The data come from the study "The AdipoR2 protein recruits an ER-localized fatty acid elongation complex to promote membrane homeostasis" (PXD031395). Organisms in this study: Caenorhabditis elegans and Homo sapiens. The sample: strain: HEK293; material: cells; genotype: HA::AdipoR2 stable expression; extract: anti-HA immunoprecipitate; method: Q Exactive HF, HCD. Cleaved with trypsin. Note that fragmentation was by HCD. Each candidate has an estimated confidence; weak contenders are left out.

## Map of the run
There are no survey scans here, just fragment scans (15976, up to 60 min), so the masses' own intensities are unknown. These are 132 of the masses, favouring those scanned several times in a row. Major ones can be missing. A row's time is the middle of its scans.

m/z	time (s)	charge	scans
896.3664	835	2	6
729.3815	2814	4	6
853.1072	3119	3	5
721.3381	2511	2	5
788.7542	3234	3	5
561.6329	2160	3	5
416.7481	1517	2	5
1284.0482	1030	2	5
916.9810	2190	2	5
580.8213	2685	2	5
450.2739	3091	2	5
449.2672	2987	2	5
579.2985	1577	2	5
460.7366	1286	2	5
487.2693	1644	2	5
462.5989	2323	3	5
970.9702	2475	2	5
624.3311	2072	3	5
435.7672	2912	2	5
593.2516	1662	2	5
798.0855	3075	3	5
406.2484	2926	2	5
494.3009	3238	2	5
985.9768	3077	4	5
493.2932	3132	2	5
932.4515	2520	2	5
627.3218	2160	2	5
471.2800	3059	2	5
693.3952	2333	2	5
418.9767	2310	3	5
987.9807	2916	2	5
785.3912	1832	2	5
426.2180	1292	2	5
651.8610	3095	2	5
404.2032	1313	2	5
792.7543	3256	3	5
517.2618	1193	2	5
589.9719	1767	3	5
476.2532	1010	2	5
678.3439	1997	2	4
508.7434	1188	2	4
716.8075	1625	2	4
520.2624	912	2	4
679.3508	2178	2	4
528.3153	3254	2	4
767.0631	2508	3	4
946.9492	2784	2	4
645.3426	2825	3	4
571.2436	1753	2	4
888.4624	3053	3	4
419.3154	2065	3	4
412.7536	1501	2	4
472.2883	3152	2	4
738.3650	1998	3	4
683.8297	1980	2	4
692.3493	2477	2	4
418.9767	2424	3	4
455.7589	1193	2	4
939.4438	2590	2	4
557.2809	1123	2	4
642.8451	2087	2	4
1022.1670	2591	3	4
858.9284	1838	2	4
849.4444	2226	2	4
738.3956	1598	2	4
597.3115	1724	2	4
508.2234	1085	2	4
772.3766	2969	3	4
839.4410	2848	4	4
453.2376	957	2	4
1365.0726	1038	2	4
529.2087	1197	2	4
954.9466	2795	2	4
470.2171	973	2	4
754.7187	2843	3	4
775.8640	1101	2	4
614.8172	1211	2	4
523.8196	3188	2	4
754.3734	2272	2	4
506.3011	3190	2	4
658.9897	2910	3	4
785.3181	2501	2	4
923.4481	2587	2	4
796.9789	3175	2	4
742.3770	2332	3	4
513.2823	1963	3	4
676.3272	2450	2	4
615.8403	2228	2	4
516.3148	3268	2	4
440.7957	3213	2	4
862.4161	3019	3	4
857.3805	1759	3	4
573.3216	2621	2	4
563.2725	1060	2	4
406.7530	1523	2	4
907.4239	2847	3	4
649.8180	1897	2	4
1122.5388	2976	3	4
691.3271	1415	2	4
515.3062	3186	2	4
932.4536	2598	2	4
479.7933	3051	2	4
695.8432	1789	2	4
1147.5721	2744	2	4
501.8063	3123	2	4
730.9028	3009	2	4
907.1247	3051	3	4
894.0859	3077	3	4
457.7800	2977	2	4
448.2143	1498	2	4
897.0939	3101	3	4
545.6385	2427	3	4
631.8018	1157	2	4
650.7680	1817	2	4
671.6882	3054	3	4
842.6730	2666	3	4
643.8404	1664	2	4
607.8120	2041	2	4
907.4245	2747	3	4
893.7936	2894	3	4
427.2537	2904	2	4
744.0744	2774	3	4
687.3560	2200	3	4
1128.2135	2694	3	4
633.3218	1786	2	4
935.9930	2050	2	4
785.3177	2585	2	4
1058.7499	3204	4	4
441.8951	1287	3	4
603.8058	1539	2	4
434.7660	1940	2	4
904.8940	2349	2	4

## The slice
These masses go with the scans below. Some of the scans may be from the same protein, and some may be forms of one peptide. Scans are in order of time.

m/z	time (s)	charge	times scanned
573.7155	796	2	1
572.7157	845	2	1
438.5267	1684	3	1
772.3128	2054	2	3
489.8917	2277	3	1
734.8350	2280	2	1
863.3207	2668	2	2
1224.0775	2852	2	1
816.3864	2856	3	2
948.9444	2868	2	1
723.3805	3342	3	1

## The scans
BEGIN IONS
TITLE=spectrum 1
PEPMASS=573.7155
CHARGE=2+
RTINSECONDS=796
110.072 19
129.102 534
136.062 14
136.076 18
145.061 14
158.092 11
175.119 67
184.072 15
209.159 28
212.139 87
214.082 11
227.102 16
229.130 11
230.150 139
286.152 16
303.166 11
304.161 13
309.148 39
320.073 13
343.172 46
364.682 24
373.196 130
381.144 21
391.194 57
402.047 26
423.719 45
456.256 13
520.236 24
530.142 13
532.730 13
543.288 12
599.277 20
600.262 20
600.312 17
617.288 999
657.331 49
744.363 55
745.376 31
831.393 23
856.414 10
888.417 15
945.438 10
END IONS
Best candidate: C(triox)C(mmts)TKPESER (0.90)
Source protein: Albumin (ALB, P02769, Bos taurus), a common contaminant
Peaks accounted for:
158.092,y1-NH3
175.119,y1
212.139,TK-H2O internal
227.102,PE internal
230.150,TK internal
286.152,y2-H2O
304.161,y2
309.148,y5^2+
364.682,y6-NH3^2+
373.196,y6^2+
391.194,y3
402.047,b3
423.719,y7^2+
520.236,y4
530.142,b4
599.277,y5-H2O
600.262,y5-NH3
617.288,y5
745.376,y6

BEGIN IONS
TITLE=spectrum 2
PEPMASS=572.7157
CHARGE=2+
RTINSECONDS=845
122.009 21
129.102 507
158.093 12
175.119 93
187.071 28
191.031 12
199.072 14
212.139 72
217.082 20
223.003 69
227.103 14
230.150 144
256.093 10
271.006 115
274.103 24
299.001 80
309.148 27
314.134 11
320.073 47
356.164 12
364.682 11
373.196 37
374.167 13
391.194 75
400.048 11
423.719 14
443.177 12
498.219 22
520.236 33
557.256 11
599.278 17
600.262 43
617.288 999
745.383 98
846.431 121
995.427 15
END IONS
Relative to scan 1, the neutral mass is about 2.00 Da lighter. The peaks in common include scan 1's y1, y3, y4, y5, y5^2+, y6, y6^2+ and y7^2+. Moved by the same mass: scan 1's b3 to 400.048.
Best candidate: C(mmts)C(mmts)TKPESER (0.99)
Source protein: Albumin (ALB, P02769, Bos taurus), a common contaminant
Peaks accounted for:
122.009,a1
158.093,y1-NH3
175.119,y1
199.072,ES-H2O internal
212.139,TK-H2O internal
217.082,ES internal
227.103,PE internal
230.150,TK internal
271.006,a2
299.001,b2
309.148,y5^2+
314.134,PES internal
364.682,y6-NH3^2+
373.196,y6^2+
374.167,y3-NH3
391.194,y3
400.048,b3
423.719,y7^2+
443.177,PESE internal
498.219,y8^2+
520.236,y4
599.278,y5-H2O
600.262,y5-NH3
617.288,y5
745.383,y6
846.431,y7
995.427,y8

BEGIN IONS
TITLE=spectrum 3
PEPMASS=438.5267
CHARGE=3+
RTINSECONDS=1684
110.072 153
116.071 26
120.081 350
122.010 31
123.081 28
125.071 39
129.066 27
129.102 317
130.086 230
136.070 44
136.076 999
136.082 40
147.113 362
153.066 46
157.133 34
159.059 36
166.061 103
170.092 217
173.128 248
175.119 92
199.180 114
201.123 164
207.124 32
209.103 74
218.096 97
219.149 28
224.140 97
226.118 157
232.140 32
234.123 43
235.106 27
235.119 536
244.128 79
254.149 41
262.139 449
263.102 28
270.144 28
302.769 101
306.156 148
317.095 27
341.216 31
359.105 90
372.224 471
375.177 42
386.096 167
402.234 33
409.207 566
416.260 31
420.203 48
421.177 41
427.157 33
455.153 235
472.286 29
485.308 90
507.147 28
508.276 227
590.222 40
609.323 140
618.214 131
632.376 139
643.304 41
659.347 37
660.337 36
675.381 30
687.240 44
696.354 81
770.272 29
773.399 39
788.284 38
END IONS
Best candidate: PHAC(mmts)YSTVFDK (0.99)
Source protein: Albumin (ALB, P02769, Bos taurus), a common contaminant
Peaks accounted for:
110.072,imm. H
120.081,imm. F
129.102,y1-H2O
130.086,y1-NH3
136.076,imm. Y
147.113,y1
173.128,TV-CO internal
201.123,TV internal
207.124,a2
209.103,HA internal
235.106,FD-CO internal
235.119,b2
244.128,y2-H2O
262.139,y2
263.102,FD internal
306.156,b3
409.207,y3
427.157,a4
455.153,b4
508.276,y4
590.222,a5
609.323,y5
618.214,b5
687.240,b6-H2O
696.354,y6
788.284,b7-H2O

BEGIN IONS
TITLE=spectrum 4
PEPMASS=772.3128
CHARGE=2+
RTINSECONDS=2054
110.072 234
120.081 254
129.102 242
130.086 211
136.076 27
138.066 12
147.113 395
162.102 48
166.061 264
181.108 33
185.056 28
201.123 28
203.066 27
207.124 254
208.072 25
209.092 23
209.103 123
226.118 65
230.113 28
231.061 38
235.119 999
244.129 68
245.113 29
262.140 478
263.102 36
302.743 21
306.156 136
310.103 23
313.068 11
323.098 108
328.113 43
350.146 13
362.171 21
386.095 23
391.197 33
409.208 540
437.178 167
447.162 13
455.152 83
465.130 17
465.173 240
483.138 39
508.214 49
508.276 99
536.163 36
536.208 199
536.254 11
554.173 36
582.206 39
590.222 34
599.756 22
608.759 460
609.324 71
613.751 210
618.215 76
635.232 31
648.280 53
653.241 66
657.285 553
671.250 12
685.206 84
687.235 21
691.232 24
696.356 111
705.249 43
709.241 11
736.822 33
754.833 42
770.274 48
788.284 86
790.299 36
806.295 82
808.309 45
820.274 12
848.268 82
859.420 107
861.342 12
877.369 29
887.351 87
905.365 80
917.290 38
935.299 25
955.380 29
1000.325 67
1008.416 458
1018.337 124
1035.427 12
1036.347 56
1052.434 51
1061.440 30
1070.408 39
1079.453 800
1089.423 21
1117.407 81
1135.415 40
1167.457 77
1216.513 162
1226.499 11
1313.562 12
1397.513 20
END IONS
Relative to scan 3, the neutral mass is about 230.05 Da heavier. Shared peaks include that scan's y1, y2, y3, y4, y5 and y6. Moved by the same mass: that scan's b2 to 465.173 (b4 here), b3 to 536.208 (b5 here), b4 to 685.206 (b6 here), b5 to 848.268 (b7 here).
Best candidate: DDPHAC(mmts)YSTVFDK (0.99)
Source protein: Albumin (ALB, P02769, Bos taurus), a common contaminant
Peaks accounted for:
110.072,imm. H
120.081,imm. F
129.102,y1-H2O
130.086,y1-NH3
136.076,imm. Y
147.113,y1
181.108,HA-CO internal
201.123,TV internal
203.066,a2
207.124,PH-CO internal
209.103,HA internal
231.061,b2
235.119,PH internal
244.129,y2-H2O
245.113,y2-NH3
262.140,y2
263.102,FD internal
306.156,PHA internal
310.103,b3-H2O
313.068,C(mmts)Y internal
328.113,b3
350.146,DPH internal
362.171,VFD internal
391.197,y3-H2O
409.208,y3
437.178,a4
447.162,b4-H2O
455.152,PHAC(mmts) internal
465.173,b4
508.214,a5
508.276,y4
536.208,b5
599.756,y10-H2O^2+
608.759,y10^2+
609.324,y5
618.215,PHAC(mmts)Y internal
648.280,y11-H2O^2+
657.285,y11^2+
685.206,b6
696.356,y6
705.249,PHAC(mmts)YS internal
820.274,a7
848.268,b7
859.420,y7
917.290,b8-H2O
935.299,b8
1008.416,y8
1018.337,b9-H2O
1036.347,b9
1061.440,y9-H2O
1079.453,y9
1117.407,b10-H2O
1135.415,b10
1216.513,y10
1313.562,y11
1397.513,b12

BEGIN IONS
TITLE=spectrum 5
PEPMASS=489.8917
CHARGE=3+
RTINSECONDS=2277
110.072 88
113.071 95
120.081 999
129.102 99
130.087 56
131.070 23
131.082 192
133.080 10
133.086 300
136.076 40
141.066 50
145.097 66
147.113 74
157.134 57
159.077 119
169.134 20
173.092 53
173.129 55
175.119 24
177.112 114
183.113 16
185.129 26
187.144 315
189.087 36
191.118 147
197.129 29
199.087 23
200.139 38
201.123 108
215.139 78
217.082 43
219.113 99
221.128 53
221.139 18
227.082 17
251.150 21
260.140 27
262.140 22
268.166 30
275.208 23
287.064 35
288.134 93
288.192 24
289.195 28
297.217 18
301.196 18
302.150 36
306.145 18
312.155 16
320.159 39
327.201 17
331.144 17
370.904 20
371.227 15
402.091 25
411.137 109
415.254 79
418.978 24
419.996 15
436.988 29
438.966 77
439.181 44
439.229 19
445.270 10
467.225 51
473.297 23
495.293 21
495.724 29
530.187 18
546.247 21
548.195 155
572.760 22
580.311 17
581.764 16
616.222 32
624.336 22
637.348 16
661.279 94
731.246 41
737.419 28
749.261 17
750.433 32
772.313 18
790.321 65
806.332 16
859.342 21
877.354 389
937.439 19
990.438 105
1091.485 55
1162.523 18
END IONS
Best candidate: GTFATLSELHC(mmts)DK (0.99)
Source protein: Hemoglobin subunit beta (HBB, P68871) (or a close relative)
Peaks accounted for:
110.072,imm. H
120.081,imm. F
129.102,y1-H2O
130.087,y1-NH3
131.082,a2
141.066,b2-H2O
145.097,AT-CO internal
147.113,y1
159.077,b2
173.092,AT internal
173.129,LS-CO internal
183.113,LS-H2O internal
187.144,TL-CO internal
189.087,SE-CO internal
191.118,FA-CO internal
197.129,TL-H2O internal
201.123,LS internal
215.139,TL internal
217.082,SE internal
219.113,FA internal
251.150,LH internal
262.140,y2
287.064,HC(mmts) internal
288.134,b3-H2O
302.150,TFA-H2O internal
306.145,b3
320.159,TFA internal
331.144,y5^2+
402.091,HC(mmts)D internal
411.137,y3
439.181,y7^2+
467.225,SELH internal
495.724,y8^2+
530.187,y4-H2O
546.247,y9^2+
548.195,y4
572.760,y10-H2O^2+
581.764,y10^2+
661.279,y5
772.313,y6-H2O
790.321,y6
859.342,y7-H2O
877.354,y7
990.438,y8
1091.485,y9
1162.523,y10

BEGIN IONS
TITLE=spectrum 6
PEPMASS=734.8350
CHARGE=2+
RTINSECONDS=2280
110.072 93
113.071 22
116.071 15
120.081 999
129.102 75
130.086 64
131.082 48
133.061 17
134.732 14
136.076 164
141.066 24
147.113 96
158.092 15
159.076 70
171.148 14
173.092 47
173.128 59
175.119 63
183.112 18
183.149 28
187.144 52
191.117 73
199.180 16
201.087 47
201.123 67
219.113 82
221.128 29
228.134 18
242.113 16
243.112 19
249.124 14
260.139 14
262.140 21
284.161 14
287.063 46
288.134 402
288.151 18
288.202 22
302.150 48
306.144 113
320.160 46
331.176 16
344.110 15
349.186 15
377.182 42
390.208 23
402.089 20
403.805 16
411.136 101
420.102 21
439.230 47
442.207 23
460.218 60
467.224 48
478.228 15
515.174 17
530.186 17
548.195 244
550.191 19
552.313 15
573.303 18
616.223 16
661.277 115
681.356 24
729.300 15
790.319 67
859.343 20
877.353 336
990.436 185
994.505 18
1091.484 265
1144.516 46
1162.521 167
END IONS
Best candidate: GTFATLSELHC(mmts)DK with an M+1 precursor (0.99)
Source protein: Hemoglobin subunit beta (HBB, P68871) (or a close relative)
Peaks accounted for:
110.072,imm. H
120.081,imm. F
129.102,y1-H2O
130.086,y1-NH3
131.082,a2
141.066,b2-H2O
147.113,y1
159.076,b2
173.092,AT internal
173.128,LS-CO internal
183.112,LS-H2O internal
191.117,FA-CO internal
201.123,LS internal
219.113,FA internal
221.128,TF-CO internal
249.124,TF internal
262.140,y2
287.063,HC(mmts) internal
288.134,b3-H2O
302.150,TFA-H2O internal
306.144,b3
320.160,TFA internal
349.186,a4
377.182,b4
402.089,HC(mmts)D internal
411.136,y3
460.218,b5-H2O
467.224,SELH internal
478.228,b5
515.174,LHC(mmts)D internal
530.186,y4-H2O
548.195,y4
573.303,b6-H2O
661.277,y5
790.319,y6
859.343,y7-H2O
877.353,y7
990.436,y8
1091.484,y9
1144.516,y10-H2O
1162.521,y10

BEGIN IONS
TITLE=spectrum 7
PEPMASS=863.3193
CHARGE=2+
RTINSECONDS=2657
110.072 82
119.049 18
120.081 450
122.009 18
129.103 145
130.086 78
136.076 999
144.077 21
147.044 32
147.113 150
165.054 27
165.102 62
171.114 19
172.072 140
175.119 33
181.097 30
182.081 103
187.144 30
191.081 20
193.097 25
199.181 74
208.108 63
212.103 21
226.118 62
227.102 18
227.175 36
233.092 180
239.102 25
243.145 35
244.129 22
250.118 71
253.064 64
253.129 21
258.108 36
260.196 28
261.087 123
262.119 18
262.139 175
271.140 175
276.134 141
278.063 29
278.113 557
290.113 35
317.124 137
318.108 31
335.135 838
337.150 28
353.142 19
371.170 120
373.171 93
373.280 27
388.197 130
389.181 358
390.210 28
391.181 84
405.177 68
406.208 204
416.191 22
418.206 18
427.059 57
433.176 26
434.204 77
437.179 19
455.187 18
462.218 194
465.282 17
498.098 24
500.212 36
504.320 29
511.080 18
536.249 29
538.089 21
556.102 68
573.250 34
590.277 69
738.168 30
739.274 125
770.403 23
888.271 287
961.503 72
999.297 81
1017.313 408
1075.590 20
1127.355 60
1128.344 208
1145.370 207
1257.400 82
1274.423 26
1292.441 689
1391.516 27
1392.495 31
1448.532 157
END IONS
Best candidate: YNGVFQEC(mmts)C(mmts)QAEDK (0.99)
Source protein: Albumin (ALB, P02769, Bos taurus), a common contaminant
Peaks accounted for:
120.081,imm. F
129.103,y1-H2O
130.086,y1-NH3
136.076,imm. Y
144.077,NG-CO internal
147.113,y1
172.072,NG internal
244.129,y2-H2O
250.118,a2
258.108,QE internal
261.087,b2-NH3
262.139,y2
271.140,NGV internal
276.134,FQ internal
278.063,C(mmts)Q internal
278.113,b2
317.124,b3-H2O
318.108,b3-NH3
335.135,b3
373.171,y3-H2O
391.181,y3
405.177,FQE internal
406.208,a4
416.191,b4-H2O
418.206,NGVF internal
427.059,C(mmts)C(mmts)Q internal
434.204,b4
462.218,y4
498.098,C(mmts)C(mmts)QA internal
556.102,QEC(mmts)C(mmts) internal
573.250,y5-NH3
590.277,y5
739.274,y6
888.271,y7
999.297,y8-H2O
1017.313,y8
1127.355,y9-H2O
1128.344,y9-NH3
1145.370,y9
1274.423,y10-H2O
1292.441,y10
1391.516,y11
1448.532,y12

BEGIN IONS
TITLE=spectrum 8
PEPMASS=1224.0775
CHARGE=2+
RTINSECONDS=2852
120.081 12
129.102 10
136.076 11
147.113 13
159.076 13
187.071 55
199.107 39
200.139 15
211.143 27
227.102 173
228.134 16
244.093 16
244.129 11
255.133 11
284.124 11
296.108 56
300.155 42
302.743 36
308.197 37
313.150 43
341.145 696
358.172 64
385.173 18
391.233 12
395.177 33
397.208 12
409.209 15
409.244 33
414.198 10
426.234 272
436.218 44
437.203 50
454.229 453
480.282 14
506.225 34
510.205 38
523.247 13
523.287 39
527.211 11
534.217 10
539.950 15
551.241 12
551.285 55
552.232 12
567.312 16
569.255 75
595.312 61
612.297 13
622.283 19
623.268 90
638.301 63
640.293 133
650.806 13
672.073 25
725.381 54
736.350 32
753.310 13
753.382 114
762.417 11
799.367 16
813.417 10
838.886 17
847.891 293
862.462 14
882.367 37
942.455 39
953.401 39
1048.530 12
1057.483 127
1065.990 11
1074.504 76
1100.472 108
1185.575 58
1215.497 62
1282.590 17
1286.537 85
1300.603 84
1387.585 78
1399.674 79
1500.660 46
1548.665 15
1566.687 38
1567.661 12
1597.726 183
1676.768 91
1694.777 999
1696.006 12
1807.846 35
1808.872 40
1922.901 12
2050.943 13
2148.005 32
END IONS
Best candidate: DAIPENLPPLTADFAEDKDVC(mmts)K (0.99)
Source protein: Albumin (ALB, P02769, Bos taurus), a common contaminant
Peaks accounted for:
120.081,imm. F
129.102,y1-H2O
147.113,y1
159.076,a2
187.071,b2
199.107,PE-CO internal
200.139,NL-CO internal
211.143,IP internal
227.102,PE internal
228.134,NL internal
244.093,EN internal
244.129,DK internal
296.108,y2
300.155,b3
308.197,LPP internal
341.145,PEN internal
395.177,y3
397.208,b4
409.244,PPLT internal
454.229,IPEN internal
480.282,PPLTA internal
510.205,y4
551.285,PENLP internal
595.312,PPLTAD internal
612.297,a6
622.283,b6-H2O
623.268,b6-NH3
638.301,y5
640.293,b6
725.381,a7
736.350,b7-NH3
753.382,b7
799.367,y14^2+
838.886,y15-H2O^2+
847.891,y15^2+
882.367,y7
953.401,y8
1065.990,y19-NH3^2+
1074.504,y19^2+
1100.472,y9
1215.497,y10
1286.537,y11
1387.585,y12
1500.660,y13
1597.726,y14
1676.768,y15-H2O
1694.777,y15
1807.846,y16
2050.943,y18
2148.005,y19

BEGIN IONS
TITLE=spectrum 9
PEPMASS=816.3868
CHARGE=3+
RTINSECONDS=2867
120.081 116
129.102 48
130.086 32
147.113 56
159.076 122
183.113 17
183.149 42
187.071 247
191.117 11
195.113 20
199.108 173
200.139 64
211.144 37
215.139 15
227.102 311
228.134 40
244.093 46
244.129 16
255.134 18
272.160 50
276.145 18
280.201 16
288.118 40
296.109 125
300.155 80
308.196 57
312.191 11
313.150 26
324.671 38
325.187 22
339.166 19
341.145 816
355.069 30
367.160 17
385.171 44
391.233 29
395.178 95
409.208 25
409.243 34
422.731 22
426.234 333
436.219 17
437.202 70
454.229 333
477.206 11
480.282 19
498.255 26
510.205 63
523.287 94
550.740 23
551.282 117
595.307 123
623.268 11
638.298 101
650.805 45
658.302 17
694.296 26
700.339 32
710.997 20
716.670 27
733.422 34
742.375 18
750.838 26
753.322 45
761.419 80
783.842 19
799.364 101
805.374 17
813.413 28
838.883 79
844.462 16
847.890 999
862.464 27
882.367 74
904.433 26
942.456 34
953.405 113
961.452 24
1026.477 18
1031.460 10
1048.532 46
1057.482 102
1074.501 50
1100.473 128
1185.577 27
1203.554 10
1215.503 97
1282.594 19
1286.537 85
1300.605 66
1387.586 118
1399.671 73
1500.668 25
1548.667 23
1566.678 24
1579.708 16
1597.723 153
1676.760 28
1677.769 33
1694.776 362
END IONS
The same neutral mass as scan 8, in a different charge state and at about the same time. The peaks in common include that scan's y11, y12, y13, y14, y14^2+, y15, y15^2+ and y19^2+.
Best candidate: DAIPENLPPLTADFAEDKDVC(mmts)K (0.99)
Source protein: Albumin (ALB, P02769, Bos taurus), a common contaminant
Peaks accounted for:
120.081,imm. F
129.102,y1-H2O
130.086,y1-NH3
147.113,y1
159.076,a2
183.149,IP-CO internal
187.071,b2
195.113,PP internal
199.108,PE-CO internal
200.139,NL-CO internal
211.144,IP internal
215.139,LT internal
227.102,PE internal
228.134,NL internal
244.093,EN internal
244.129,DK internal
272.160,a3
288.118,TAD internal
296.109,y2
300.155,b3
308.196,LPP internal
312.191,PLT internal
325.187,NLP internal
341.145,PEN internal
395.178,y3
409.243,PPLT internal
454.229,IPEN internal
477.206,y8^2+
480.282,PPLTA internal
498.255,PLTAD internal
510.205,y4
550.740,y9^2+
551.282,PENLP internal
595.307,PPLTAD internal
623.268,b6-NH3
638.298,y5
694.296,y12^2+
716.670,y19^3+
750.838,y13^2+
753.322,y6
799.364,y14^2+
838.883,y15-H2O^2+
847.890,y15^2+
882.367,y7
904.433,y16^2+
953.405,y8
961.452,y17^2+
1074.501,y19^2+
1100.473,y9
1215.503,y10
1286.537,y11
1387.586,y12
1500.668,y13
1579.708,y14-H2O
1597.723,y14
1676.760,y15-H2O
1677.769,y15-H2O 13C
1694.776,y15

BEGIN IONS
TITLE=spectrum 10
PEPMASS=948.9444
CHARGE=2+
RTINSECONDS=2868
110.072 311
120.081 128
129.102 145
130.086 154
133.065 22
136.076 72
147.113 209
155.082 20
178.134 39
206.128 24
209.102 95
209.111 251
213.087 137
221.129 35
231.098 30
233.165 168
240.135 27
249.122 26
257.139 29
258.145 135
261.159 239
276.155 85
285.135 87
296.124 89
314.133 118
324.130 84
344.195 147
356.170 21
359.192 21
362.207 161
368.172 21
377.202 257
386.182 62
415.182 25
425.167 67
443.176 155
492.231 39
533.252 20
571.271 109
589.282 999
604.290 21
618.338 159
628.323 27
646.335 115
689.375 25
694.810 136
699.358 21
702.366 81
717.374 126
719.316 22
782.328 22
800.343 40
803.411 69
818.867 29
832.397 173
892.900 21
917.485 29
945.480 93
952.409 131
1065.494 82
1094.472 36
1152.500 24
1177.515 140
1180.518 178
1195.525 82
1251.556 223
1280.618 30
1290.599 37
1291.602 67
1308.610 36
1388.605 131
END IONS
Best candidate: LFTFHADIC(mmts)TLPDTEK (0.99)
Source protein: Albumin (ALB, P02769, Bos taurus), a common contaminant
Peaks accounted for:
110.072,imm. H
120.081,imm. F
129.102,y1-H2O
130.086,y1-NH3
147.113,y1
209.102,HA internal
213.087,PD internal
221.129,FT-CO internal
231.098,TE internal
233.165,a2
249.122,FT internal
257.139,FH-CO internal
258.145,y2-H2O
261.159,b2
276.155,y2
285.135,FH internal
296.124,PDT-H2O internal
314.133,PDT internal
324.130,HAD internal
344.195,b3-H2O
356.170,FHA internal
359.192,y3-H2O
362.207,b3
368.172,TFH-H2O internal
377.202,y3
386.182,TFH internal
443.176,PDTE internal
492.231,y4
533.252,y9^2+
571.271,y5-H2O
589.282,y5
618.338,a5
628.323,b5-H2O
646.335,b5
689.375,a6
694.810,y12^2+
699.358,b6-H2O
702.366,y6
717.374,b6
803.411,y7
818.867,y14^2+
832.397,b7
917.485,a8
945.480,b8
952.409,y8
1065.494,y9
1094.472,b9
1177.515,b10-H2O
1180.518,y10
1195.525,b10
1251.556,y11
1280.618,a11
1290.599,b11-H2O
1308.610,b11
1388.605,y12

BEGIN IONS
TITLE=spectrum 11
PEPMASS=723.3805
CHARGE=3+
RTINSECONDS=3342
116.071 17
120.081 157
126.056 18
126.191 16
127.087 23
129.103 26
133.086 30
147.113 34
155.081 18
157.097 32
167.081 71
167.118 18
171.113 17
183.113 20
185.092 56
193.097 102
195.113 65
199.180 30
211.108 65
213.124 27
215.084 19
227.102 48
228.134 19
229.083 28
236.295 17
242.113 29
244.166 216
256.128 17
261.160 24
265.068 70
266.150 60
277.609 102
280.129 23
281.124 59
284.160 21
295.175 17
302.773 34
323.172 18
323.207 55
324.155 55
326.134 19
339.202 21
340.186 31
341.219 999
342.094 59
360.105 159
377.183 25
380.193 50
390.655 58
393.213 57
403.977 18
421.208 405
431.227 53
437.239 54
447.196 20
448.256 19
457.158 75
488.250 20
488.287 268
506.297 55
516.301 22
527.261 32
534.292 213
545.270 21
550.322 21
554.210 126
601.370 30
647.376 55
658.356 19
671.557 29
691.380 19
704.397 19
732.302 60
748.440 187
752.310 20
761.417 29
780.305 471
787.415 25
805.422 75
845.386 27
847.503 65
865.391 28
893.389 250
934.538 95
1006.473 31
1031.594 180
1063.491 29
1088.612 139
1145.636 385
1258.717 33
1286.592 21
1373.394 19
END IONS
Best candidate: VPPC(mmts)AAPDLLGGPSVFIFPPK (0.99)
Peaks accounted for:
120.081,imm. F
127.087,GP-CO internal
129.103,y1-H2O
147.113,y1
155.081,GP internal
157.097,PS-CO internal
167.081,PS-H2O internal
167.118,PP-CO internal
171.113,y3^2+
185.092,PS internal
195.113,PP internal
228.134,LGG internal
242.113,GPS internal
244.166,y2
261.160,FI internal
266.150,PSV-H2O internal
284.160,PSV internal
323.207,y3-H2O
341.219,y3
431.227,PSVF internal
488.287,y4
516.301,y9^2+
601.370,y5
691.380,PSVFIF internal
748.440,y6
847.503,y7
934.538,y8
1031.594,y9
1088.612,y10
1145.636,y11
1258.717,y12

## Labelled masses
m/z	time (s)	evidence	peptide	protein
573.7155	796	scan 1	C(triox)C(mmts)TKPESER	ALB of Bos taurus, a contaminant
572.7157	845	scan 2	C(mmts)C(mmts)TKPESER	ALB of Bos taurus, a contaminant
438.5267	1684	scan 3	PHAC(mmts)YSTVFDK	ALB of Bos taurus, a contaminant
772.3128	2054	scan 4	DDPHAC(mmts)YSTVFDK	ALB of Bos taurus, a contaminant
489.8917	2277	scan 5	GTFATLSELHC(mmts)DK	HBB (or a close relative)
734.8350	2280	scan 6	GTFATLSELHC(mmts)DK with an M+1 precursor	HBB (or a close relative)
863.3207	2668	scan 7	YNGVFQEC(mmts)C(mmts)QAEDK	ALB of Bos taurus, a contaminant
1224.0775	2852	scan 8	DAIPENLPPLTADFAEDKDVC(mmts)K	ALB of Bos taurus, a contaminant
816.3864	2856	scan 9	DAIPENLPPLTADFAEDKDVC(mmts)K	ALB of Bos taurus, a contaminant
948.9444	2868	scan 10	LFTFHADIC(mmts)TLPDTEK	ALB of Bos taurus, a contaminant
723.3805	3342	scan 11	VPPC(mmts)AAPDLLGGPSVFIFPPK	-

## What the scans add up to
- Scans 1, 2, 3, 4, 7, 8, 9 and 10: 6 peptides of Albumin (ALB, P02769, Bos taurus), a common contaminant. These scans cover residues 184-197, 319-340, 387-399, 460-468 and 529-544 of its 607 residues.